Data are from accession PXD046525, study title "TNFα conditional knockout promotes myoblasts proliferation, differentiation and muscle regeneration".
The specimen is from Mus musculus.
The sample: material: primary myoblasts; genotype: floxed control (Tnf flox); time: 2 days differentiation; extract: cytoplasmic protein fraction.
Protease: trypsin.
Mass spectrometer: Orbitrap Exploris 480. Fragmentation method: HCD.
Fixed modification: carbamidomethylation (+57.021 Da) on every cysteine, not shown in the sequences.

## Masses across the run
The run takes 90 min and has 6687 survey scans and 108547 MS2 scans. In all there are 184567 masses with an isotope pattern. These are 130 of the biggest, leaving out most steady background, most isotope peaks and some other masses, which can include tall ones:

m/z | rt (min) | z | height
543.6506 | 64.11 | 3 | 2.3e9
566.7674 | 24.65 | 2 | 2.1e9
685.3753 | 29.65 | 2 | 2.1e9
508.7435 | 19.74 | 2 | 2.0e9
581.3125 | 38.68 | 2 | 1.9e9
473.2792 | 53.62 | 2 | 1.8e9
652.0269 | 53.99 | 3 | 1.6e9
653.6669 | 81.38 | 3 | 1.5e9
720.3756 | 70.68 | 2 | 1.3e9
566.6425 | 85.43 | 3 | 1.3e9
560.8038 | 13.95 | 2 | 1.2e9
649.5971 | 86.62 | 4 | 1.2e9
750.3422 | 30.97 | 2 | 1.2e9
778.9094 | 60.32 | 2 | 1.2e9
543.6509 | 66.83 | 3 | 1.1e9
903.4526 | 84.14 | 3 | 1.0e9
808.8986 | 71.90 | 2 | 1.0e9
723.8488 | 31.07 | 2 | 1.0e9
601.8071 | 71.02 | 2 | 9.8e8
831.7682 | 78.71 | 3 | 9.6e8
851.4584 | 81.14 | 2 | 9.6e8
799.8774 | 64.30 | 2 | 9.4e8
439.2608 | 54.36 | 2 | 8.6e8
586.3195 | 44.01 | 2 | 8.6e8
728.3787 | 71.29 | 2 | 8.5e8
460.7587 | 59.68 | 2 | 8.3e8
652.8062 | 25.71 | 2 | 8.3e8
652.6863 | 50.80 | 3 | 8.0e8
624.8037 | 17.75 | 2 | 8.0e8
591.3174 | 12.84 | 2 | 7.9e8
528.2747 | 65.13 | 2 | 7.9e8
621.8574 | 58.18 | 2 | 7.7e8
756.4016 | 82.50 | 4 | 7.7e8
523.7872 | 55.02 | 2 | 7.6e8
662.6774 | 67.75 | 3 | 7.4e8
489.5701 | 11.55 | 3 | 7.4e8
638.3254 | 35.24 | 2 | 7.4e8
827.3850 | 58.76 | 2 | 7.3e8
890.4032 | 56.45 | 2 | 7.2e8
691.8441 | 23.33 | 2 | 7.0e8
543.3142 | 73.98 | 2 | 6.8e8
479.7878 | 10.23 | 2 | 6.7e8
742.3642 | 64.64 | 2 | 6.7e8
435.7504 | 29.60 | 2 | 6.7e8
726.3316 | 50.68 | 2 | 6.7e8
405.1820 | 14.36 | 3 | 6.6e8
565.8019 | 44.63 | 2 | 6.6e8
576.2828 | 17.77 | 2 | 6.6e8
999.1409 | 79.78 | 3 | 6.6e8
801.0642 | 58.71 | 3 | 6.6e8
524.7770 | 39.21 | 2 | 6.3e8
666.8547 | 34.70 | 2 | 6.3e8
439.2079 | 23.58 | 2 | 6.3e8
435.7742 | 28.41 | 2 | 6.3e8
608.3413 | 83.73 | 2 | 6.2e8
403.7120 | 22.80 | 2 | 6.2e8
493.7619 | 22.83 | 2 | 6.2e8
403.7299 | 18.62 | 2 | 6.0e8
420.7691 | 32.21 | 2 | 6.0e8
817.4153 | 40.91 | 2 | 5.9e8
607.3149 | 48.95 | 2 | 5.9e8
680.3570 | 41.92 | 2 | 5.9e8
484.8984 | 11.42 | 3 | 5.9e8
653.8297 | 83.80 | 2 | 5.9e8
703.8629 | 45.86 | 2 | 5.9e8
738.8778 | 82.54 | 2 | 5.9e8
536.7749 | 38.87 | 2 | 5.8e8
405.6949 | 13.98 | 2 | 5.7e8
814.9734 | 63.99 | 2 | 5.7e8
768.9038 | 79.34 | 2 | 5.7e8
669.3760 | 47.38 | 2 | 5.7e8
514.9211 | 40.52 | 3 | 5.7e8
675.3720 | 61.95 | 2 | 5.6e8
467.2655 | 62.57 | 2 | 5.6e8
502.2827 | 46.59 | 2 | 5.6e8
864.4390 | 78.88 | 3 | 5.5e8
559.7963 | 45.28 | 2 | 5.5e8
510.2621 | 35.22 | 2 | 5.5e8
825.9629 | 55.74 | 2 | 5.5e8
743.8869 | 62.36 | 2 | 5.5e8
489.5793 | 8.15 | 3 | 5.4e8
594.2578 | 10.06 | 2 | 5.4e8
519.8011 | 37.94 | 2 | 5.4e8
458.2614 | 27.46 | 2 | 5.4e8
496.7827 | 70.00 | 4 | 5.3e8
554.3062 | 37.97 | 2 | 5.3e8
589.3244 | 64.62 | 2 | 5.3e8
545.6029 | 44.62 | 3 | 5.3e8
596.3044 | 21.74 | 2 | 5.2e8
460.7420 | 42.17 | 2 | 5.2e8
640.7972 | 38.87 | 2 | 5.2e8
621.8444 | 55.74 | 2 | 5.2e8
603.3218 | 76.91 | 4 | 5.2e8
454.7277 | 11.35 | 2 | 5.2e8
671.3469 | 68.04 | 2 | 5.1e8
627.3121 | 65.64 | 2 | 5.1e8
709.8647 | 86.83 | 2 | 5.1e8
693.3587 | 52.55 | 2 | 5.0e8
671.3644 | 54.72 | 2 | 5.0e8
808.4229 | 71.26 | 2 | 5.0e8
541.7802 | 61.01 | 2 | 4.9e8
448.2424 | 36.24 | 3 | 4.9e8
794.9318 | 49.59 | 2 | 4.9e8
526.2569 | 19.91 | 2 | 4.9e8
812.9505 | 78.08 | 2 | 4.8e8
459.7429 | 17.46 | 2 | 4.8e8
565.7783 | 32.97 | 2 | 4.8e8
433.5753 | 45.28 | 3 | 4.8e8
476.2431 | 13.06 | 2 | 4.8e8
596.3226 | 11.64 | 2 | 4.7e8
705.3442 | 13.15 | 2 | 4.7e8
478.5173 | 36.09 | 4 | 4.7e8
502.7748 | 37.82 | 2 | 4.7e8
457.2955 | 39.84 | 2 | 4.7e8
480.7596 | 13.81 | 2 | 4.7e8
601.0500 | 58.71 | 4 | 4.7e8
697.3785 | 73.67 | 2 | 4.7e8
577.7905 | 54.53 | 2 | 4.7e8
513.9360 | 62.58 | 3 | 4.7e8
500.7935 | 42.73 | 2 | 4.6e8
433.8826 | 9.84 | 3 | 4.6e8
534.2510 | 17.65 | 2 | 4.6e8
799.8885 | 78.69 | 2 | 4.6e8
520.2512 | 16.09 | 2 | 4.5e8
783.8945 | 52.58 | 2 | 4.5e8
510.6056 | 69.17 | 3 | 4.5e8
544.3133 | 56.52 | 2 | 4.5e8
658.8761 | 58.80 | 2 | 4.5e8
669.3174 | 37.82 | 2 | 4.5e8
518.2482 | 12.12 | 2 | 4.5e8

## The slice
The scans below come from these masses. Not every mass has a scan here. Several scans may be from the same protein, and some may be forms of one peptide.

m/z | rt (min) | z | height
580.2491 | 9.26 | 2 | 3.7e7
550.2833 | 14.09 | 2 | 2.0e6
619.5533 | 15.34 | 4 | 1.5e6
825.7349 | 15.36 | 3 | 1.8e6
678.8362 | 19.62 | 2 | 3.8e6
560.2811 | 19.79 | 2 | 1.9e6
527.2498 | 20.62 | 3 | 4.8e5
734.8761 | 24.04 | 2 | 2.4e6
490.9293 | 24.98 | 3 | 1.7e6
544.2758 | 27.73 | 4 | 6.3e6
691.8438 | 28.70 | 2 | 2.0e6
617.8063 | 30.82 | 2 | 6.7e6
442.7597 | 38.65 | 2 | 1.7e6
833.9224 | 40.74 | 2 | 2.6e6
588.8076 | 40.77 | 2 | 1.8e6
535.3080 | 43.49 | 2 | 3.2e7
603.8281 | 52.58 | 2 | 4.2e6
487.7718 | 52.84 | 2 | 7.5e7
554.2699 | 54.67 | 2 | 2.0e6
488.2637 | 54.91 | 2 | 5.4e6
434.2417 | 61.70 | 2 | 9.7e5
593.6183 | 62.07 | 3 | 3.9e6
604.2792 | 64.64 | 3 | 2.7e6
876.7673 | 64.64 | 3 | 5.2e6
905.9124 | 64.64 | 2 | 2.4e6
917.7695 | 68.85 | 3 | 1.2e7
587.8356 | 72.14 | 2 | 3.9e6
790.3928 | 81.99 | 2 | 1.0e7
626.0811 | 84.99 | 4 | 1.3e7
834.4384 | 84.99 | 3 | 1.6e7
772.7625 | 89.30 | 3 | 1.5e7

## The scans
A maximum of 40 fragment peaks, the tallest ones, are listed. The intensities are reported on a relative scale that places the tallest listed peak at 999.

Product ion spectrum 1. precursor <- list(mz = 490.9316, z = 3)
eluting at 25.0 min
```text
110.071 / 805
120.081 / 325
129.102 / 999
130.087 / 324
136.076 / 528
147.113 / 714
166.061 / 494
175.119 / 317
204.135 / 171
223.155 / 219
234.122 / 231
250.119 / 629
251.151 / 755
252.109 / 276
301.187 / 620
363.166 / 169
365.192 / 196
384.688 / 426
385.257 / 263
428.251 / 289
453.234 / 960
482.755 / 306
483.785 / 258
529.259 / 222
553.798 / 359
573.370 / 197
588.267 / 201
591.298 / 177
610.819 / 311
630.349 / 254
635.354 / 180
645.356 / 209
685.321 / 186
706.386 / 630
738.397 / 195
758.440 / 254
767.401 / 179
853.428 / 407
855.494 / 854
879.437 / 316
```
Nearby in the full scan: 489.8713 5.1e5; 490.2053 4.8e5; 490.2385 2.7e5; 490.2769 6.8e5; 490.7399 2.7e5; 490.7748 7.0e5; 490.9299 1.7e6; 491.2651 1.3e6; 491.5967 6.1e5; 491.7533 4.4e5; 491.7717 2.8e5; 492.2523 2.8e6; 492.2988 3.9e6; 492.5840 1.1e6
Labelled peaks: 147.11 y1 | 204.14 y2 | 301.19 y3 | 630.35 y6 | 767.40 y7 | 553.80 y10^2+ | 610.82 y11^2+ | 453.23 y12^3+ | 251.15 b2 | 365.19 b3 | 529.26 b9^2+ | 129.10 y1-H2O | 130.09 y1-NH3 | 223.16 a2 | 110.07 Imm-H
Ranking:
* IHNPLEHSELPGK: high
From: Leucine zipper protein 1 (Luzp1, Q8R4U7)

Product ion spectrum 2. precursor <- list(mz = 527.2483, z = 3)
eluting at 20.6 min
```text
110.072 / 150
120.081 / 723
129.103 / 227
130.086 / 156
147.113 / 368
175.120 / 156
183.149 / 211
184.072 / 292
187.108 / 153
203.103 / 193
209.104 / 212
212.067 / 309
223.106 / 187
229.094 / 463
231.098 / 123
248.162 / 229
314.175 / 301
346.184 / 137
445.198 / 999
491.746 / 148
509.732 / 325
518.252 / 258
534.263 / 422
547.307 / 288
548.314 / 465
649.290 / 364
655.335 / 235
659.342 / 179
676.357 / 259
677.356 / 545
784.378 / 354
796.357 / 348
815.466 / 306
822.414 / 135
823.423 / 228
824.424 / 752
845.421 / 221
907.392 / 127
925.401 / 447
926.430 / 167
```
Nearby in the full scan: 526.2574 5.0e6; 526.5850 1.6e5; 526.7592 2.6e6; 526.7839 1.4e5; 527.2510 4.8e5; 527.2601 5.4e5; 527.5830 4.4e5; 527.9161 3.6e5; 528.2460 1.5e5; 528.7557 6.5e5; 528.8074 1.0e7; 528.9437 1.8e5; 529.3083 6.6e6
Labelled peaks: 175.12 y1 | 346.18 y3 | 534.26 y5 | 649.29 y6 | 796.36 y7 | 925.40 y8 | 445.20 b3 | 223.11 b3^2+ | 655.34 b5 | 784.38 b6 | 907.39 y8-H2O | 120.08 Imm-F
Ranking:
* RCQPIEFDSTGNR: high
From: Integrin alpha-V (Itgav, P43406)

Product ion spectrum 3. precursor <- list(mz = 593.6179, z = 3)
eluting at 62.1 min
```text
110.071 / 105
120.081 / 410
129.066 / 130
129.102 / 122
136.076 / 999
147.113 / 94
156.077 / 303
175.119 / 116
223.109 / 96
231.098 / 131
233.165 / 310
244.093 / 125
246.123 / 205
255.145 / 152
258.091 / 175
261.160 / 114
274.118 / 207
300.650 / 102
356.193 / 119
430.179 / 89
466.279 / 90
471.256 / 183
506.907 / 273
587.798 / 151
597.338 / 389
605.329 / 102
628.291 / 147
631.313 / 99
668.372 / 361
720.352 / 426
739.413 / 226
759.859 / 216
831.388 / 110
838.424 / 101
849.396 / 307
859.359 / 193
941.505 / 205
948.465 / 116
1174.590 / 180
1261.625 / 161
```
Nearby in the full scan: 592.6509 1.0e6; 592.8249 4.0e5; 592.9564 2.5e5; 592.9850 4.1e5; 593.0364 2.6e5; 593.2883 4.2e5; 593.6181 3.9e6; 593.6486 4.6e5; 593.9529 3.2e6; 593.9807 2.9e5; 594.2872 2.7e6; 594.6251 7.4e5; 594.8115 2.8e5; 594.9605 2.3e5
Labelled peaks: 156.08 y1 | 255.15 y2 | 356.19 y3 | 597.34 y6 | 668.37 y7 | 739.41 y8 | 274.12 b2 | 859.36 b8-H2O | 246.12 a2 | 129.07 internal AG | 244.09 internal QD | 110.07 Imm-H | 136.08 Imm-Y
Ranking:
* SWQDSSVSYAAGALTVH: fairly high
From: Protein MEMO1 (Memo1, Q91VH6)

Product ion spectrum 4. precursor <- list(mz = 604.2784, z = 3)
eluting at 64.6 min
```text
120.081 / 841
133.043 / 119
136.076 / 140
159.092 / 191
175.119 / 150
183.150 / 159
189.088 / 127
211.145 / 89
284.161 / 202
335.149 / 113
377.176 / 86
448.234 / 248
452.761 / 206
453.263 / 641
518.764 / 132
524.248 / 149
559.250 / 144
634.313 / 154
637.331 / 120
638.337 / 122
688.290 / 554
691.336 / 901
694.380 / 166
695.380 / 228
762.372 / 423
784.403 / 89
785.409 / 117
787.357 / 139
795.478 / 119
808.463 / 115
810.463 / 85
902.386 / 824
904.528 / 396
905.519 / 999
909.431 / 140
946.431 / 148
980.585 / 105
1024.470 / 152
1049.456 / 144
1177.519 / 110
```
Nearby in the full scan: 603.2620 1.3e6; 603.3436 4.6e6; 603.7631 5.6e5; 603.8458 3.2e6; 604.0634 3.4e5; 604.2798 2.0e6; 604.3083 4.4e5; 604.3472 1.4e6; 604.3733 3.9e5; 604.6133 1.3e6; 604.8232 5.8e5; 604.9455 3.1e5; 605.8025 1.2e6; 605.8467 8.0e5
Labelled peaks: 175.12 y1 | 335.15 y2 | 448.23 y3 | 634.31 y4 | 691.34 y5 | 762.37 y6 | 1024.47 y8 | 559.25 b5 | 688.29 b6 | 787.36 b7 | 902.39 b8 | 1049.46 b9 | 1177.52 b11 | 120.08 Imm-F | 133.04 Imm-C(cam) | 159.09 Imm-W
Ranking:
* RSEGEEVDFAGWLCR: high
From: Dual specificity mitogen-activated protein kinase kinase 2 (Map2k2, Q63932)
Further peaks fit a co-eluting peptide: EMCFLFSDR [z=2] - 377.18 y3 | 524.25 y4 | 637.33 y5 | 784.40 y6

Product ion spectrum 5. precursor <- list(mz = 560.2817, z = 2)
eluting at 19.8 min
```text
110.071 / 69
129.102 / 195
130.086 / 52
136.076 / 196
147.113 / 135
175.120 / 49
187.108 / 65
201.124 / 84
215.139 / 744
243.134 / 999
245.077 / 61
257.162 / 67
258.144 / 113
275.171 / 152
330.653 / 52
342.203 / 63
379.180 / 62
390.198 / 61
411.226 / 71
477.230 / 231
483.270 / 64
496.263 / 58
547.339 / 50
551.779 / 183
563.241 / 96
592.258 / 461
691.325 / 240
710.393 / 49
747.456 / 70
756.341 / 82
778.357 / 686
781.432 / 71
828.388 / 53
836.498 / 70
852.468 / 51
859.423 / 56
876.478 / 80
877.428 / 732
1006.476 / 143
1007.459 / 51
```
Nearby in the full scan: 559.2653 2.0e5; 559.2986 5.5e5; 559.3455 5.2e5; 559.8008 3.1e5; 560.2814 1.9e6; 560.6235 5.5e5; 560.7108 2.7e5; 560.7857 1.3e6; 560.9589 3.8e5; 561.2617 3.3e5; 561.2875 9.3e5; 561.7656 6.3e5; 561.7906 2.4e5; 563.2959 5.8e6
Labelled peaks: 147.11 y1 | 275.17 y2 | 390.20 y3 | 477.23 y4 | 592.26 y5 | 691.33 y6 | 778.36 y7 | 877.43 y8 | 1006.48 y9 | 243.13 b2 | 342.20 b3 | 129.10 y1-H2O | 130.09 y1-NH3 | 257.16 y2-H2O | 258.14 y2-NH3 | 859.42 y8-H2O | 411.23 b4-H2O | 215.14 a2 | 187.11 internal VS
Ranking:
* LEVSVN(deam)SDQK: high
From: Integrin alpha-V (Itgav, P43406)

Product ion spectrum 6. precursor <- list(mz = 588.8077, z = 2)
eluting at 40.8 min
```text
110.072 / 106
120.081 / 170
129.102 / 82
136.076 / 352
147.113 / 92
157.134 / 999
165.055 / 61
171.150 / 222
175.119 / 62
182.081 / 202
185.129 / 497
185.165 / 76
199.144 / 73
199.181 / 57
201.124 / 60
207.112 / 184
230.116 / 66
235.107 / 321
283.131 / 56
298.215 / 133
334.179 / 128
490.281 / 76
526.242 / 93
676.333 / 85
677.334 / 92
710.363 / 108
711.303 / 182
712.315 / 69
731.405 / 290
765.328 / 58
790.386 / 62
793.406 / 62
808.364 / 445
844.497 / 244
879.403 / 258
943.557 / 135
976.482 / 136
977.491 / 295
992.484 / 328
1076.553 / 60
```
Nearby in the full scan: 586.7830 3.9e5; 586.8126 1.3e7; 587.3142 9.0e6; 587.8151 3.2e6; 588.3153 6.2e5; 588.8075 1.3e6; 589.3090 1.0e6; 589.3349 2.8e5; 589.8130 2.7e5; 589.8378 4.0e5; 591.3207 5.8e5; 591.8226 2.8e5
Labelled peaks: 182.08 y1 | 283.13 y2 | 711.30 y6 | 808.36 y7 | 879.40 y8 | 992.48 y9 | 185.13 b2 | 298.22 b3 | 157.13 a2 | 526.24 internal PHAGY | 110.07 Imm-H | 136.08 Imm-Y
Ranking:
* AIIAPHAGYTY: high
From: Protein MEMO1 (Memo1, Q91VH6)

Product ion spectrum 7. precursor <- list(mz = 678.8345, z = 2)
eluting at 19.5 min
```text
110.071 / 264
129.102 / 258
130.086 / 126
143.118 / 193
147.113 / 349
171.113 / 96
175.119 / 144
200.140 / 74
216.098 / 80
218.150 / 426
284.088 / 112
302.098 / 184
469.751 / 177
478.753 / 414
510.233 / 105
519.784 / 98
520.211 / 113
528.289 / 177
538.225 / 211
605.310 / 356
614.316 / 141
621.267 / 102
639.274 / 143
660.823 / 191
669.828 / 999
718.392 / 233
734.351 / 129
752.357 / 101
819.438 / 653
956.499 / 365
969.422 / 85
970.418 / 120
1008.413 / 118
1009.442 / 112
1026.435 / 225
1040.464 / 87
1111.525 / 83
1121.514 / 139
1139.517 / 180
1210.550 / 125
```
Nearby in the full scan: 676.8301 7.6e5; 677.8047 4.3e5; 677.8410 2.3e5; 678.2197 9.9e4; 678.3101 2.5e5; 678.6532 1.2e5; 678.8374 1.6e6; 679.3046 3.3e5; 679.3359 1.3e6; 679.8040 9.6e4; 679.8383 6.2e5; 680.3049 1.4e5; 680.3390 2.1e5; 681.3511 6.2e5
Labelled peaks: 147.11 y1 | 218.15 y2 | 605.31 y6 | 718.39 y7 | 819.44 y8 | 956.50 y9 | 478.75 y9^2+ | 528.29 y10^2+ | 614.32 y12^2+ | 302.10 b3 | 538.23 b5 | 639.27 b6 | 752.36 b7 | 969.42 b9 | 1026.44 b10 | 1139.52 b11 | 1210.55 b12 | 129.10 y1-H2O | 130.09 y1-NH3 | 200.14 y2-H2O | 469.75 y9-H2O^2+ | 284.09 b3-H2O | 520.21 b5-H2O | 621.27 b6-H2O | 734.35 b7-H2O | 1008.41 b10-H2O | 1121.51 b11-H2O | 510.23 a5 | 1111.53 a11 | 669.83 prec-H2O^2+ | 143.12 internal LG-CO | 171.11 internal LG | 110.07 Imm-H
Ranking:
* EGDVHTLGCGIAK: high
From: Integrin alpha-V (Itgav, P43406)

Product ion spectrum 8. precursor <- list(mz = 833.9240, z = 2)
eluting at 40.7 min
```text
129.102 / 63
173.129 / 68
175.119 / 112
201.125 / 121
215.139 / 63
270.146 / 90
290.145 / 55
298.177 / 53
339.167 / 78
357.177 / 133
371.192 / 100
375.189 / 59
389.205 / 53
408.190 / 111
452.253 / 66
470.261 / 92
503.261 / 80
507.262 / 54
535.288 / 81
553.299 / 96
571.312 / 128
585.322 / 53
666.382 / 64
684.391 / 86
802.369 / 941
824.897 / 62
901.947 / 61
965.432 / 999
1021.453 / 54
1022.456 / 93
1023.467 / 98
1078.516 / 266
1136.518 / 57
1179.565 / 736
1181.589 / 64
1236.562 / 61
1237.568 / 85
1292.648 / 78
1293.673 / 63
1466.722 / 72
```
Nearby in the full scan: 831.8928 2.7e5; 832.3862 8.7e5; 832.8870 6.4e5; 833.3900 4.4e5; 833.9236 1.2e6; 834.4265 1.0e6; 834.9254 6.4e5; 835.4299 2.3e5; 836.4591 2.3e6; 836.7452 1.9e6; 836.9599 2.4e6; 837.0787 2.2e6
Labelled peaks: 175.12 y1 | 503.26 y5 | 802.37 y8 | 965.43 y9 | 1078.52 y10 | 1179.57 y11 | 1292.65 y12 | 1466.72 y14 | 201.13 b2 | 375.19 b4 | 270.15 b3-H2O | 357.18 b4-H2O | 470.26 b5-H2O | 571.31 b6-H2O | 684.39 b7-H2O | 173.13 a2 | 215.14 internal IT | 389.21 internal TSSI
Ranking:
* VTSSITIYPSDSSGPR: fairly high
From: Leucine zipper protein 1 (Luzp1, Q8R4U7)

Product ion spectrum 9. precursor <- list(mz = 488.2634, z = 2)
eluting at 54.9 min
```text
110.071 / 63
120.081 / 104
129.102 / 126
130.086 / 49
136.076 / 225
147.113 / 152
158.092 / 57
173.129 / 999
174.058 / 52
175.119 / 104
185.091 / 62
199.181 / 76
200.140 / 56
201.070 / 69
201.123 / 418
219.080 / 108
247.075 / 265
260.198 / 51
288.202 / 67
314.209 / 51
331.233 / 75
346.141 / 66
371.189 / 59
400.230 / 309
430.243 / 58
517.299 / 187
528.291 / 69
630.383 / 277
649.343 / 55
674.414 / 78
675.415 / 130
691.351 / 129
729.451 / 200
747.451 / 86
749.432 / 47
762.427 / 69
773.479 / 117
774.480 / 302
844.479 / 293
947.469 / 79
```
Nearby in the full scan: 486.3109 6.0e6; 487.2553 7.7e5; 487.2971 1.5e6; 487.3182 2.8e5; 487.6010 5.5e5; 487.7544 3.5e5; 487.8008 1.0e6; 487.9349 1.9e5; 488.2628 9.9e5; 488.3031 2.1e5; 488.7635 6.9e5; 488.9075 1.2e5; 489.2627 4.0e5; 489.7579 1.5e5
Labelled peaks: 147.11 y1 | 260.20 y2 | 331.23 y3 | 517.30 y5 | 630.38 y6 | 729.45 y7 | 844.48 y8 | 247.08 b2 | 346.14 b3 | 129.10 y1-H2O | 130.09 y1-NH3 | 314.21 y3-NH3 | 219.08 a2
Ranking:
* MN(deam)VLADALK: high
From: Small ribosomal subunit protein uS8 (Rps15a, P62245)

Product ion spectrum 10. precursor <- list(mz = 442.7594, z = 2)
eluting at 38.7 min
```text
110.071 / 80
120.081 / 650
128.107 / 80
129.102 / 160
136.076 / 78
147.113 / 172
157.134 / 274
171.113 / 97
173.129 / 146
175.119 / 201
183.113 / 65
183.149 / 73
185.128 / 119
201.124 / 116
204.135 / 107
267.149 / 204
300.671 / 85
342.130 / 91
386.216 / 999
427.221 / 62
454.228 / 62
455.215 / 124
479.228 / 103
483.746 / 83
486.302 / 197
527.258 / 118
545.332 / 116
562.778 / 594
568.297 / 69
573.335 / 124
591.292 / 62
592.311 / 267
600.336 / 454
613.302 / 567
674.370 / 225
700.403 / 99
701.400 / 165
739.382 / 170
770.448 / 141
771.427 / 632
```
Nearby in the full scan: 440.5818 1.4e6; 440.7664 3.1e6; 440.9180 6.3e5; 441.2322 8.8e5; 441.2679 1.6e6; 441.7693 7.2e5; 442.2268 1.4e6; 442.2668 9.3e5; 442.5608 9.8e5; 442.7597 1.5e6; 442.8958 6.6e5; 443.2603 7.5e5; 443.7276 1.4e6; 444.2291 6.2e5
Labelled peaks: 147.11 y1 | 204.14 y2 | 545.33 y5 | 674.37 y6 | 771.43 y7 | 386.22 y7^2+ | 455.22 b4 | 568.30 b5 | 129.10 y1-H2O | 183.15 a2 | 427.22 a4 | 342.13 internal PED
Ranking:
* IPEDILGK: high
From: Dual specificity mitogen-activated protein kinase kinase 2 (Map2k2, Q63932) (or a close relative)

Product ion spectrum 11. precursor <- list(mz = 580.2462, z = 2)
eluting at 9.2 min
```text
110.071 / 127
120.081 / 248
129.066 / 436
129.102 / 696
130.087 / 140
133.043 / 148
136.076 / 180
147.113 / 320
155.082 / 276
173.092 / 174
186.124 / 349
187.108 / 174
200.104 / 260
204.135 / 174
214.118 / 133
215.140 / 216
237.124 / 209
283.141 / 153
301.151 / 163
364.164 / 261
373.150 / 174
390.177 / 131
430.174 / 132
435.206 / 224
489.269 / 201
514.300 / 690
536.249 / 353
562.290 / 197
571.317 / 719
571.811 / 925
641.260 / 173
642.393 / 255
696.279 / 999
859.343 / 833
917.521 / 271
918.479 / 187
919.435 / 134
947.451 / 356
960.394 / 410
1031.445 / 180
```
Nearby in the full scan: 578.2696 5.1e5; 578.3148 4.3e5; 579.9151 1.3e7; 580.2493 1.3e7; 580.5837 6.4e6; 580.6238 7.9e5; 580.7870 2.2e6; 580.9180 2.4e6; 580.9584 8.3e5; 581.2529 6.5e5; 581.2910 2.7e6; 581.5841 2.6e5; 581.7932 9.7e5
Labelled peaks: 147.11 y1 | 204.14 y2 | 364.16 y3 | 435.21 y4 | 536.25 y5 | 696.28 y6 | 859.34 y7 | 430.17 y7^2+ | 960.39 y8 | 1031.45 y9 | 129.07 b2 | 200.10 b3 | 301.15 b4 | 129.10 y1-H2O | 130.09 y1-NH3 | 186.12 y2-H2O | 187.11 y2-NH3 | 283.14 b4-H2O | 155.08 internal AT-H2O | 173.09 internal AT | 133.04 Imm-C(cam) | 136.08 Imm-Y
Ranking:
* GAATYCTACGK: high
From: Cytoplasmic 60S subunit biogenesis factor ZNF622 (Znf622, Q91VY9)

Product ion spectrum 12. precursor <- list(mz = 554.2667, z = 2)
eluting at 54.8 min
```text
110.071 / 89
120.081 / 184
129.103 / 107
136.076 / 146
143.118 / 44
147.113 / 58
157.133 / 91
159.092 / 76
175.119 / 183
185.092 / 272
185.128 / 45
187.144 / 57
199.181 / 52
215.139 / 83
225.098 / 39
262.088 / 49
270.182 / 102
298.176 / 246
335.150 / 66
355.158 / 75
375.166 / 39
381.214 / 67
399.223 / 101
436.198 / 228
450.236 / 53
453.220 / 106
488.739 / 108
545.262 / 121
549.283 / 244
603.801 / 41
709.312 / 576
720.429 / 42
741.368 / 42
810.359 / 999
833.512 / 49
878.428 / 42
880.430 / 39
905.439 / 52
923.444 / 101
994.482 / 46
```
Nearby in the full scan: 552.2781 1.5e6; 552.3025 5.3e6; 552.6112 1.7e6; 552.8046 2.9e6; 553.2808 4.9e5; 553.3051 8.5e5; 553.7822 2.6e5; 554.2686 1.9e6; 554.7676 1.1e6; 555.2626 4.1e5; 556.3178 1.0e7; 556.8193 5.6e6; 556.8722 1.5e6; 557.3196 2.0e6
Labelled peaks: 175.12 y1 | 335.15 y2 | 436.20 y3 | 549.28 y4 | 709.31 y5 | 355.16 y5^2+ | 810.36 y6 | 923.44 y7 | 994.48 y8 | 185.09 b2 | 298.18 b3 | 399.22 b4 | 905.44 y7-H2O | 453.22 y7-H2O^2+ | 488.74 y8-H2O^2+ | 381.21 b4-H2O | 270.18 a3 | 545.26 prec-H2O^2+ | 157.13 internal AL-CO | 185.13 internal AL | 187.14 internal LT-CO | 215.14 internal LT | 262.09 internal TC
Ranking:
* (ac)-AALTCITCR: high
From: Cytoplasmic 60S subunit biogenesis factor ZNF622 (Znf622, Q91VY9)

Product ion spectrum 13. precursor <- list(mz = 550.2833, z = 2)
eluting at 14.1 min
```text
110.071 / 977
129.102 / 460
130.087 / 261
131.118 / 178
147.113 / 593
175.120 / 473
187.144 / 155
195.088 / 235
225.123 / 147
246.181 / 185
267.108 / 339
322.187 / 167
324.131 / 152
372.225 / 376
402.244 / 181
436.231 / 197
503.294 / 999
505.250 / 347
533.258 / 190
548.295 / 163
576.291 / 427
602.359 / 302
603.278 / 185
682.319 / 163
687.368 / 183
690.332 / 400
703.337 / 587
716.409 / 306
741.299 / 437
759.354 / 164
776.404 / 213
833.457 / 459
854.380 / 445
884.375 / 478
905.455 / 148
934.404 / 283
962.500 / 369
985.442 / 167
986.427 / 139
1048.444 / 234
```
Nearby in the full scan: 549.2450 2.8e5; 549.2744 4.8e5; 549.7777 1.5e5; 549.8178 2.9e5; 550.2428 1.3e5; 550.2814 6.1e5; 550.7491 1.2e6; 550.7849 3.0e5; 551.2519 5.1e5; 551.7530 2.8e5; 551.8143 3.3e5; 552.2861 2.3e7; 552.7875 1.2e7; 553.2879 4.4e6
Labelled peaks: 147.11 y1 | 246.18 y2 | 833.46 y7 | 962.50 y8 | 267.11 b2 | 741.30 b6 | 854.38 b7 | 129.10 y1-H2O | 130.09 y1-NH3 | 110.07 Imm-H
Ranking:
* HEICSNLVK: high
From: ADP-ribosylation factor-like protein 6-interacting protein 1 (Arl6ip1, Q9JKW0)

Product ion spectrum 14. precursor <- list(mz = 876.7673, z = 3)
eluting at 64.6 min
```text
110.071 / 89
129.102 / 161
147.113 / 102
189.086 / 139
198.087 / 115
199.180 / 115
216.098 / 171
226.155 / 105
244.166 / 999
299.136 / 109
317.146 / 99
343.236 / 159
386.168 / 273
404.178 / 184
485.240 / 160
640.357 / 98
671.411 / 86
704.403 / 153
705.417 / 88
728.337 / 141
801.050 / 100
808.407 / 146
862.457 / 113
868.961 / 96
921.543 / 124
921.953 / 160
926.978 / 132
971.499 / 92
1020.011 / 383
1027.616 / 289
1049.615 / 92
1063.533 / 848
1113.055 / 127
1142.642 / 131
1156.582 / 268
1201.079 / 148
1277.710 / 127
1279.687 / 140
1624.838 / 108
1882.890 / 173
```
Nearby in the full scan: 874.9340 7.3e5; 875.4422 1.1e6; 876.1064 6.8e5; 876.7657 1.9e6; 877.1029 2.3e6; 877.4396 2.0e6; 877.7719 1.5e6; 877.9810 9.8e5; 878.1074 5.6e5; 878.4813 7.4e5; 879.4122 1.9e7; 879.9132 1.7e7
Labelled peaks: 147.11 y1 | 244.17 y2 | 343.24 y3 | 671.41 y6 | 921.54 y8 | 1049.62 y9 | 1277.71 y11 | 1624.84 y14 | 862.46 y15^2+ | 926.98 y16^2+ | 1020.01 y18^2+ | 1063.53 y19^2+ | 1113.06 y20^2+ | 1156.58 y21^2+ | 189.09 b2 | 317.15 b3 | 404.18 b4 | 129.10 y1-H2O | 226.16 y2-H2O | 299.14 b3-H2O | 386.17 b4-H2O | 485.24 b5-H2O | 198.09 internal SQ-H2O | 216.10 internal SQ | 110.07 Imm-H
Ranking:
* TSQSVSGEEVDTMEVQHLSQIVPK: high
From: Calcium-transporting ATPase type 2C member 1 (Atp2c1, Q80XR2)

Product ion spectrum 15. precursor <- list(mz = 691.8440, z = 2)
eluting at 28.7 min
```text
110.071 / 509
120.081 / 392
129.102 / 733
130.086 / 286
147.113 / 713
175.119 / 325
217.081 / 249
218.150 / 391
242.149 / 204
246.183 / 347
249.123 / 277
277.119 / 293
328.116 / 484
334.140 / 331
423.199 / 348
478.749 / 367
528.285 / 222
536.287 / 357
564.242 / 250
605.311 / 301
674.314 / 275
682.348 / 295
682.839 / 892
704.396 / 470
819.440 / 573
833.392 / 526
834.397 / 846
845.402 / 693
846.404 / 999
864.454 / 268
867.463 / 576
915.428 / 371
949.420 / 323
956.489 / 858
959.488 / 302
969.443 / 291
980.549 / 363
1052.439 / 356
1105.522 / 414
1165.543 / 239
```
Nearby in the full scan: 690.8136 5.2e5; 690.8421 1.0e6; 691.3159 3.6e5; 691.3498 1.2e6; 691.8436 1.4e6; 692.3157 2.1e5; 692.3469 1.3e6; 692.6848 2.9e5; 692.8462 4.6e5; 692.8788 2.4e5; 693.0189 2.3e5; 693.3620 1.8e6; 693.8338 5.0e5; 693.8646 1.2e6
Against scan 7, this peptide measures about 26.02 Da heavier. Shared peaks include that scan's y1, y2, y6, y8, y9, y9^2+ and y10^2+. Moved by the same mass: scan 7's b3 to 328.12, b5 to 564.24, b10 to 1052.44, b11 to 1165.54.
Labelled peaks: 147.11 y1 | 218.15 y2 | 605.31 y6 | 819.44 y8 | 956.49 y9 | 478.75 y9^2+ | 528.29 y10^2+ | 328.12 b3 | 564.24 b5 | 1052.44 b10 | 1165.54 b11 | 129.10 y1-H2O | 130.09 y1-NH3 | 682.84 prec-H2O^2+ | 242.15 internal GIA | 110.07 Imm-H
Ranking:
* (+26)-EGDVHTLGCGIAK: fairly high
From: Integrin alpha-V (Itgav, P43406)

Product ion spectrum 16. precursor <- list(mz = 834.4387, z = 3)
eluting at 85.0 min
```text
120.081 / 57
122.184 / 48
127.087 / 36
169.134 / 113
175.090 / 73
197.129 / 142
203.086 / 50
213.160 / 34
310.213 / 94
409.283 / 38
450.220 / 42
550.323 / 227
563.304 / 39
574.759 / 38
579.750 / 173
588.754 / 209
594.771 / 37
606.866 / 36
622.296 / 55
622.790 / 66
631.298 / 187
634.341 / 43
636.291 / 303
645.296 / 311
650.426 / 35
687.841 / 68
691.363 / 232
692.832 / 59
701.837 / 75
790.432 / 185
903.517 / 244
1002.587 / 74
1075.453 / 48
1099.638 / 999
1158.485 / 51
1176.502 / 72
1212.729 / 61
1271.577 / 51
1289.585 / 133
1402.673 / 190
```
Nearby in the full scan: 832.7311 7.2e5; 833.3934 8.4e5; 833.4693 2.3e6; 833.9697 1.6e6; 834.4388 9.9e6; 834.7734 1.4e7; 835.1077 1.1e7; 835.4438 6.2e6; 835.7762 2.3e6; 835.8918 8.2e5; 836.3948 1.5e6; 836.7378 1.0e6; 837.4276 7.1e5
Labelled peaks: 450.22 y4 | 563.30 y5 | 634.34 y6 | 691.36 y7 | 790.43 y8 | 903.52 y9 | 1002.59 y10 | 1099.64 y11 | 550.32 y11^2+ | 1212.73 y12 | 606.87 y12^2+ | 203.09 b2 | 1075.45 b9 | 1176.50 b10 | 588.75 b10^2+ | 1289.59 b11 | 645.30 b11^2+ | 1402.67 b12 | 701.84 b12^2+ | 1158.49 b10-H2O | 579.75 b10-H2O^2+ | 1271.58 b11-H2O | 636.29 b11-H2O^2+ | 692.83 b12-H2O^2+ | 175.09 a2 | 169.13 internal PV-CO | 197.13 internal PV | 213.16 internal VL | 310.21 internal IPV | 409.28 internal PVLV | 120.08 Imm-F
Ranking:
* AMESHKDEFTIIPVLVGALSESK: high
From: Protein MEMO1 (Memo1, Q91VH6)

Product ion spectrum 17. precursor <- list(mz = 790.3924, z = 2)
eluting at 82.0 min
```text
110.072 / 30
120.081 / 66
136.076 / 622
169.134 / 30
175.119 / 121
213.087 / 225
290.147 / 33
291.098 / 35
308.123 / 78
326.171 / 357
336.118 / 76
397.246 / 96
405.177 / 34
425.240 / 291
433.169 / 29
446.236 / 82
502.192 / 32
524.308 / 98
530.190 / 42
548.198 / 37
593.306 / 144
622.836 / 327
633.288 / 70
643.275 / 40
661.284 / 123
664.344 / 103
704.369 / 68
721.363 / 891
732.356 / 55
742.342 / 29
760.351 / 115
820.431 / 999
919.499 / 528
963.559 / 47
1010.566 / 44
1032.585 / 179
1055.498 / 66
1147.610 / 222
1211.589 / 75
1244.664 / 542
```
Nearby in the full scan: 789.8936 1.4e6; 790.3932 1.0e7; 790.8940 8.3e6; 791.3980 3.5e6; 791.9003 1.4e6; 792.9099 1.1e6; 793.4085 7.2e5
Labelled peaks: 175.12 y1 | 290.15 y2 | 446.24 y4 | 593.31 y5 | 664.34 y6 | 721.36 y7 | 820.43 y8 | 919.50 y9 | 1032.59 y10 | 1147.61 y11 | 1244.66 y12 | 622.84 y12^2+ | 704.37 y13^2+ | 336.12 b3 | 433.17 b4 | 548.20 b5 | 661.28 b6 | 760.35 b7 | 530.19 b5-H2O | 643.28 b6-H2O | 742.34 b7-H2O | 308.12 a3 | 405.18 a4 | 633.29 a6 | 732.36 a7 | 213.09 internal PD | 326.17 internal PDL | 425.24 internal PDLV | 524.31 internal PDLVV | 120.08 Imm-F | 136.08 Imm-Y
Ranking:
* N(deam)GYPDLVVGAFGVDR: high
From: Integrin alpha-V (Itgav, P43406)

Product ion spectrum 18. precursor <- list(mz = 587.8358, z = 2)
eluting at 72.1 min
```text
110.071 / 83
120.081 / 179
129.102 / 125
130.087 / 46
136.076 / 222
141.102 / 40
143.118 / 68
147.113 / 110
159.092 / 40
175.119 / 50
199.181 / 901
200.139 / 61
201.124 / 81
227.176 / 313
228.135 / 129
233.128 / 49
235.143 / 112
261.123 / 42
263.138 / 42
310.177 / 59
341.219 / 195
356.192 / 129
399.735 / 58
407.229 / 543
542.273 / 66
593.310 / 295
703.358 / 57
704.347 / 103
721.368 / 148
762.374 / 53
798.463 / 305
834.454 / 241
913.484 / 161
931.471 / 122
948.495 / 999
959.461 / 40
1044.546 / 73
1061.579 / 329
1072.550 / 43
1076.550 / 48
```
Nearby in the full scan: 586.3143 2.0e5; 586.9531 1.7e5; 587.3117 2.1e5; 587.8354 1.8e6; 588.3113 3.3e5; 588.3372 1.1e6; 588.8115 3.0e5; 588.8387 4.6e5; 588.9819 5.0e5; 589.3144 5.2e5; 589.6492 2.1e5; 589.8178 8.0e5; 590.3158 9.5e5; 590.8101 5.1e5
Labelled peaks: 147.11 y1 | 310.18 y2 | 407.23 y3 | 593.31 y4 | 721.37 y5 | 834.45 y6 | 948.50 y7 | 1061.58 y8 | 227.18 b2 | 341.22 b3 | 129.10 y1-H2O | 130.09 y1-NH3 | 704.35 y5-NH3 | 931.47 y7-NH3 | 1044.55 y8-NH3 | 199.18 a2 | 200.14 internal LN-CO | 228.14 internal LN | 233.13 internal PY-CO | 261.12 internal PY | 356.19 internal NLQ | 542.27 internal NLQW | 136.08 Imm-Y | 159.09 Imm-W
Ranking:
* ILNLQWPYK: high
From: Integrin alpha-V (Itgav, P43406)

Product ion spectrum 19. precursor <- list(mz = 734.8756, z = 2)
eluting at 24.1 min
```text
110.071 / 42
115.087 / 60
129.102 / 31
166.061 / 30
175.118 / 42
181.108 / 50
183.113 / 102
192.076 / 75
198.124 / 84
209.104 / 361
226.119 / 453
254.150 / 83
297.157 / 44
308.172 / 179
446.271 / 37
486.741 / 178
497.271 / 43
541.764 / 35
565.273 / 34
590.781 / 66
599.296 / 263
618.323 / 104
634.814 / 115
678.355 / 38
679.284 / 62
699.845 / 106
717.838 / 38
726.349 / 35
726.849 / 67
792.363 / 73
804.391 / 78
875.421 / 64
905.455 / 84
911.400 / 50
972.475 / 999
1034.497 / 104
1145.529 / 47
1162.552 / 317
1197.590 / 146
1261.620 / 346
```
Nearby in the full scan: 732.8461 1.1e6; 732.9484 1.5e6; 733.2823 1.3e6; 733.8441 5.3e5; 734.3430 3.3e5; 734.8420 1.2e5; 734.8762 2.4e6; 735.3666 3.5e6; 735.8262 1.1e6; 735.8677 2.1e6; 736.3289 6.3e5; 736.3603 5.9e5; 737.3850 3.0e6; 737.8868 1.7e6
Labelled peaks: 175.12 y1 | 446.27 y4 | 618.32 y6 | 804.39 y8 | 875.42 y9 | 972.48 y10 | 486.74 y10^2+ | 1197.59 y12 | 599.30 y12^2+ | 634.81 y13^2+ | 497.27 b5 | 541.76 y11-H2O^2+ | 590.78 y12-NH3^2+ | 183.11 b2-H2O | 254.15 b3-H2O | 198.12 internal PQ-CO | 226.12 internal PQ | 297.16 internal APQ
Ranking:
* VTAPQPAAN(deam)GDLASR: fairly high
From: Calcium-transporting ATPase type 2C member 1 (Atp2c1, Q80XR2)

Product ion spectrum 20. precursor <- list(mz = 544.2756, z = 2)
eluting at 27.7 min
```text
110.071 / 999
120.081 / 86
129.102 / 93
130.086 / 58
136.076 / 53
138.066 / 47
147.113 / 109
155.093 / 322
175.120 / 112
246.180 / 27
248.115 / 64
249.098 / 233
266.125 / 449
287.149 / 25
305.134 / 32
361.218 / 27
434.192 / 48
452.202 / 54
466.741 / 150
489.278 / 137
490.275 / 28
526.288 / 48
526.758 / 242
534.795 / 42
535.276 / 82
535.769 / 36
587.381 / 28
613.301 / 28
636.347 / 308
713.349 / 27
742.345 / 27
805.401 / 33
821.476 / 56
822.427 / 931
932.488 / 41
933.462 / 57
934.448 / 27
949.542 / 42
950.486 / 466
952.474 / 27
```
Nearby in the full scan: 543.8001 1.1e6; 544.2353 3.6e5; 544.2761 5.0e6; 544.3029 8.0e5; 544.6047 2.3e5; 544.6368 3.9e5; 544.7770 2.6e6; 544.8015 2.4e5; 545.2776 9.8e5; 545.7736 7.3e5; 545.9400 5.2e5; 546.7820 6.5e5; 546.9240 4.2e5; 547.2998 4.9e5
Labelled peaks: 175.12 y1 | 361.22 y3 | 489.28 y5 | 636.35 y6 | 822.43 y7 | 950.49 y8 | 266.13 b2 | 452.20 b3 | 805.40 y7-NH3 | 933.46 y8-NH3 | 466.74 y8-H2O^2+ | 248.12 b2-H2O | 249.10 b2-NH3 | 434.19 b3-H2O | 535.28 prec-H2O^2+ | 110.07 Imm-H | 120.08 Imm-F
Ranking:
* HQWFGASVR: high
From: Integrin alpha-V (Itgav, P43406)

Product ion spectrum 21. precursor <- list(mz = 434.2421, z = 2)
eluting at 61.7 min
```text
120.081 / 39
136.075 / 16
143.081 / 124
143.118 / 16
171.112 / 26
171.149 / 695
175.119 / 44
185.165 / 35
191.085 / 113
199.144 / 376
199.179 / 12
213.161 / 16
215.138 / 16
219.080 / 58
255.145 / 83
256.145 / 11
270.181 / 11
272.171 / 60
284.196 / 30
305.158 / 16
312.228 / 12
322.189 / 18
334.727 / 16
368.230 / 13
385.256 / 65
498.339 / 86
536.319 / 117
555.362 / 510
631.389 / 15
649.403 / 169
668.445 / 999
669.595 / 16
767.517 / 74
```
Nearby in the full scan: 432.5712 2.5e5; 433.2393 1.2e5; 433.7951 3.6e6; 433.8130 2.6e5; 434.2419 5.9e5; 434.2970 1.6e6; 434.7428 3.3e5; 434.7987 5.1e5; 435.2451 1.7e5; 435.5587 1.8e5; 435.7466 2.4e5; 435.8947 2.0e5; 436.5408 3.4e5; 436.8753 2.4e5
Labelled peaks: none made
Ranking: not identified

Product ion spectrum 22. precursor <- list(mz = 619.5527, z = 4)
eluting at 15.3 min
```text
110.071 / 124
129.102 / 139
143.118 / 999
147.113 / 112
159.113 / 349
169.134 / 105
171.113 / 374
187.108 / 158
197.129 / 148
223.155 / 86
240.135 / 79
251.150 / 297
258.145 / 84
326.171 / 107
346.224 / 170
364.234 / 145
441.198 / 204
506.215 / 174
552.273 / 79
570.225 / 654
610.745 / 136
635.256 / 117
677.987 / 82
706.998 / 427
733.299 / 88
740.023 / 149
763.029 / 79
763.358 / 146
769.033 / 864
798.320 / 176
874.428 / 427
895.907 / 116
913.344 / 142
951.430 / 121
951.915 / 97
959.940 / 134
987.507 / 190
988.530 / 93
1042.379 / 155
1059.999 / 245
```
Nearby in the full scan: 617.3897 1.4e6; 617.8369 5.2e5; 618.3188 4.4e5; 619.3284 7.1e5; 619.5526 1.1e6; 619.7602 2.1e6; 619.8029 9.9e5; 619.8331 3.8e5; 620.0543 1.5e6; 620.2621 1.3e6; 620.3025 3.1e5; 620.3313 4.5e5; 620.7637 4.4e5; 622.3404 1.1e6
Labelled peaks: 147.11 y1 | 552.27 y11^2+ | 895.91 y17^2+ | 959.94 y18^2+ | 677.99 y19^3+ | 1060.00 y20^2+ | 707.00 y20^3+ | 740.02 y21^3+ | 769.03 y22^3+ | 171.11 b2 | 258.15 b3 | 129.10 y1-H2O | 951.43 y18-NH3^2+ | 240.14 b3-H2O | 143.12 a2 | 159.11 internal VS-CO | 187.11 internal VS
Ranking:
* AVSVSIQDKEGEEGAGNKEEAAEK: fairly high
From: Protein PBDC1 (Pbdc1, Q9D0B6)

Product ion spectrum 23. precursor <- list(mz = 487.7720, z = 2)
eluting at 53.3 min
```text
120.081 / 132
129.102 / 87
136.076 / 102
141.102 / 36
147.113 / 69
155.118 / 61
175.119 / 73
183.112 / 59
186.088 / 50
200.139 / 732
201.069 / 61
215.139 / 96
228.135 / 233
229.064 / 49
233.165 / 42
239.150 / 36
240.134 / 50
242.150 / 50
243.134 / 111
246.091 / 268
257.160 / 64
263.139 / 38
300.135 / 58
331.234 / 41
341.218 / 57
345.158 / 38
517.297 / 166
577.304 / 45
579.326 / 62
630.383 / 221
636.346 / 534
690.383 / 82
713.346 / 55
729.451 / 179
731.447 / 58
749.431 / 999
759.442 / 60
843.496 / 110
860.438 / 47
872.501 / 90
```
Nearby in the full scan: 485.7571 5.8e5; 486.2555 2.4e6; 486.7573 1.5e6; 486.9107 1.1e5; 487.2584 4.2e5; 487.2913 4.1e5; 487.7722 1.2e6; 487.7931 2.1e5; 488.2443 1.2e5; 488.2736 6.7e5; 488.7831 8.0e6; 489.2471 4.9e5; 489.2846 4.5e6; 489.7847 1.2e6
Relative to scan 9, the neutral mass is about 0.98 Da lighter. Recurring here: scan 9's y1, y3, y5, y6 and y7. Shifted by that mass: scan 9's b2 to 246.09, b3 to 345.16, y8 to 843.50.
Labelled peaks: 147.11 y1 | 331.23 y3 | 517.30 y5 | 630.38 y6 | 729.45 y7 | 843.50 y8 | 246.09 b2 | 345.16 b3 | 129.10 y1-H2O | 229.06 b2-NH3
Ranking:
* MNVLADALK: high
From: Small ribosomal subunit protein uS8 (Rps15a, P62245)

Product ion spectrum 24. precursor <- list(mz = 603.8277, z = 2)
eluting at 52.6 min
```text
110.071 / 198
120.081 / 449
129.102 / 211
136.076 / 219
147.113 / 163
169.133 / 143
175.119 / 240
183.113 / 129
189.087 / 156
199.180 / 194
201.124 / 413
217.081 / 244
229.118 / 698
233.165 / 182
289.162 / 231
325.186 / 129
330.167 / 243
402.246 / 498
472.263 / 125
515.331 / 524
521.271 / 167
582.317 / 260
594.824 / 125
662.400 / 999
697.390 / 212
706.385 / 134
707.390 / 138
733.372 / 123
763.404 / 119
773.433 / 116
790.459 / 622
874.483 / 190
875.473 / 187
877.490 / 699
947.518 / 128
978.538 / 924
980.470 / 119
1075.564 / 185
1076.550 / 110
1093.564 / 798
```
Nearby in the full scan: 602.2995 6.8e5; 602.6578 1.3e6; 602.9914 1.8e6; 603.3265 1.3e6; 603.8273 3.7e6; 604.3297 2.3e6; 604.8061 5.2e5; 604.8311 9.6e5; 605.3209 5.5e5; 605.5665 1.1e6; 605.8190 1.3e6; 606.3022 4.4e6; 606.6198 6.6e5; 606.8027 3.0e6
Labelled peaks: 175.12 y1 | 289.16 y2 | 402.25 y3 | 515.33 y4 | 662.40 y5 | 790.46 y6 | 877.49 y7 | 978.54 y8 | 1093.56 y9 | 229.12 b2 | 330.17 b3 | 773.43 y6-NH3 | 1075.56 y9-H2O | 201.12 a2 | 594.82 prec-H2O^2+ | 189.09 internal TS | 217.08 internal DT | 120.08 Imm-F
Ranking:
* IDTSQFILNR: high
From: Mitochondrial import inner membrane translocase subunit Tim8 A (Timm8a1, Q9WVA2) (or a close relative)

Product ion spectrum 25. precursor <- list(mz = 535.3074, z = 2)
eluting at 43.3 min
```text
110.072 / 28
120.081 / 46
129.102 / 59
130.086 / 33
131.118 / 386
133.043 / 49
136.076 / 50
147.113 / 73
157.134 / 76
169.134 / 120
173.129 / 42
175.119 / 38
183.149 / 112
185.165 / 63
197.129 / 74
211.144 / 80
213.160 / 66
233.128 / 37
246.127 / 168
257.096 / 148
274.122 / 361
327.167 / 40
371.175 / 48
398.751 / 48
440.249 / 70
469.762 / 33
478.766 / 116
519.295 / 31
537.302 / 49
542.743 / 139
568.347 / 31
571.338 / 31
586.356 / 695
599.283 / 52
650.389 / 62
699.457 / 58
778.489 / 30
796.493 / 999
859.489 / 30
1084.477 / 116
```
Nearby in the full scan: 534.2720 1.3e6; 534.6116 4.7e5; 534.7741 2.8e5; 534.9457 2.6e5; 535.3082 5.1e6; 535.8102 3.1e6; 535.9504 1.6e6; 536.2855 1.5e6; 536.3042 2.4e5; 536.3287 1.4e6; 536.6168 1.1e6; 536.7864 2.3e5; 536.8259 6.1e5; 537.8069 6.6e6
Labelled peaks: 147.11 y1 | 586.36 y6 | 796.49 y8 | 398.75 y8^2+ | 478.77 y9^2+ | 274.12 b2 | 371.18 b3 | 129.10 y1-H2O | 130.09 y1-NH3 | 568.35 y6-H2O | 778.49 y8-H2O | 469.76 y9-H2O^2+ | 246.13 a2 | 183.15 internal PL-CO | 211.14 internal PL | 327.17 internal PGTA | 440.25 internal PGTAL | 537.30 internal PLPGTA | 133.04 Imm-C(cam)
Ranking:
* ICPLPGTALK: high
From: Integrin alpha-V (Itgav, P43406)

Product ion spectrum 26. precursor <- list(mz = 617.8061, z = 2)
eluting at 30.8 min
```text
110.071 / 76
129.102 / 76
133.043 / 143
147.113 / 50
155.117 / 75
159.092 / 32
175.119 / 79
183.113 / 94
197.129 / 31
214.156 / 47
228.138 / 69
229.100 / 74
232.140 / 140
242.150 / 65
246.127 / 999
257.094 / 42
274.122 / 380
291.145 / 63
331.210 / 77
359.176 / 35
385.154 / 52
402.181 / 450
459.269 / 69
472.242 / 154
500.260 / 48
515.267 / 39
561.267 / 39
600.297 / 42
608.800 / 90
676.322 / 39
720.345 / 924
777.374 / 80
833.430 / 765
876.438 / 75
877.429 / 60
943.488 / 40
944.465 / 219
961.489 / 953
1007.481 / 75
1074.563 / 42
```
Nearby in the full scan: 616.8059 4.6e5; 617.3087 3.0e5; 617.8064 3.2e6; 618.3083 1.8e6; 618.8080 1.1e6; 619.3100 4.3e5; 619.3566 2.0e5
Labelled peaks: 175.12 y1 | 232.14 y2 | 331.21 y3 | 459.27 y4 | 720.35 y6 | 833.43 y7 | 961.49 y8 | 1074.56 y9 | 274.12 b2 | 402.18 b3 | 515.27 b4 | 944.47 y8-NH3 | 472.24 y8-H2O^2+ | 385.15 b3-NH3 | 133.04 a1 | 246.13 a2 | 608.80 prec-H2O^2+ | 214.16 internal LQ-CO | 242.15 internal LQ
Ranking:
* CLQITCQVGR: high
From: Integrin alpha-V (Itgav, P43406)

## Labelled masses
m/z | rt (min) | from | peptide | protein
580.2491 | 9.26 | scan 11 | GAATYCTACGK | Znf622
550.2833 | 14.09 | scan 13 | HEICSNLVK | Arl6ip1
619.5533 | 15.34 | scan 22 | AVSVSIQDKEGEEGAGNKEEAAEK | Pbdc1
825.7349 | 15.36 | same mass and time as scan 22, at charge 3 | AVSVSIQDKEGEEGAGNKEEAAEK | Pbdc1
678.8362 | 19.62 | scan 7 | EGDVHTLGCGIAK | Itgav
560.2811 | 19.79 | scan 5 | LEVSVN(deam)SDQK | Itgav
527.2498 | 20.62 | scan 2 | RCQPIEFDSTGNR | Itgav
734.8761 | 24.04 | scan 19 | VTAPQPAAN(deam)GDLASR | Atp2c1
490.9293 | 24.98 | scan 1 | IHNPLEHSELPGK | Luzp1
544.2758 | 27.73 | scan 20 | HQWFGASVR | Itgav
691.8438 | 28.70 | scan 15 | (+26)-EGDVHTLGCGIAK | Itgav
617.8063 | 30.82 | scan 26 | CLQITCQVGR | Itgav
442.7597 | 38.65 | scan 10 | IPEDILGK | Map2k2 (or a close relative)
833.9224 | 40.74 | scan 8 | VTSSITIYPSDSSGPR | Luzp1
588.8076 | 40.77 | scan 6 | AIIAPHAGYTY | Memo1
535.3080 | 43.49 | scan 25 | ICPLPGTALK | Itgav
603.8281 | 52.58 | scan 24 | IDTSQFILNR | Timm8a1 (or a close relative)
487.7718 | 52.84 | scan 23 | MNVLADALK | Rps15a
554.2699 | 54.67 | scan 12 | (ac)-AALTCITCR | Znf622
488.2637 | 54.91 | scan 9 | MN(deam)VLADALK | Rps15a
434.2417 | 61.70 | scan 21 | unlabelled | -
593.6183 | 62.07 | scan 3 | SWQDSSVSYAAGALTVH | Memo1
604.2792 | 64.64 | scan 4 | RSEGEEVDFAGWLCR | Map2k2
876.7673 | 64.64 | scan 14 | TSQSVSGEEVDTMEVQHLSQIVPK | Atp2c1
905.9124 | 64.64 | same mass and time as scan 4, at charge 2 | RSEGEEVDFAGWLCR | Map2k2
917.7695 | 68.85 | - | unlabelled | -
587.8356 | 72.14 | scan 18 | ILNLQWPYK | Itgav
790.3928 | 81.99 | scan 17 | N(deam)GYPDLVVGAFGVDR | Itgav
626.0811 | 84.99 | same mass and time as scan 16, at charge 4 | AMESHKDEFTIIPVLVGALSESK | Memo1
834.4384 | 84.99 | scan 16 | AMESHKDEFTIIPVLVGALSESK | Memo1
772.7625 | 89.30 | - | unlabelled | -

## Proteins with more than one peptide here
- Scans 1 and 8: 2 peptides of Leucine zipper protein 1 (Luzp1, Q8R4U7). These scans cover residues 793-808 and 1031-1043 of its 1068 residues.
- Scans 2, 5, 7, 15, 17, 18, 20, 25 and 26: 8 peptides of Integrin alpha-V (Itgav, P43406). These scans cover residues 96-108, 121-129, 447-461, 490-499, 636-645, 824-832 and 892-914 of its 1044 residues.
- Scans 3, 6 and 16: 3 peptides of Protein MEMO1 (Memo1, Q91VH6). These scans cover residues 44-54, 143-165 and 281-297 of its 297 residues.
- Scans 4 and 10: 2 peptides of Dual specificity mitogen-activated protein kinase kinase 2 (Map2k2, Q63932). These scans cover residues 165-172 and 372-386 of its 401 residues. 1 of the peptides could also come from a close relative.
- Scans 11 and 12: 2 peptides of Cytoplasmic 60S subunit biogenesis factor ZNF622 (Znf622, Q91VY9). These scans cover residues 2-10 and 66-76 of its 476 residues.
- Scans 14 and 19: 2 peptides of Calcium-transporting ATPase type 2C member 1 (Atp2c1, Q80XR2). These scans cover residues 198-212 and 589-612 of its 918 residues.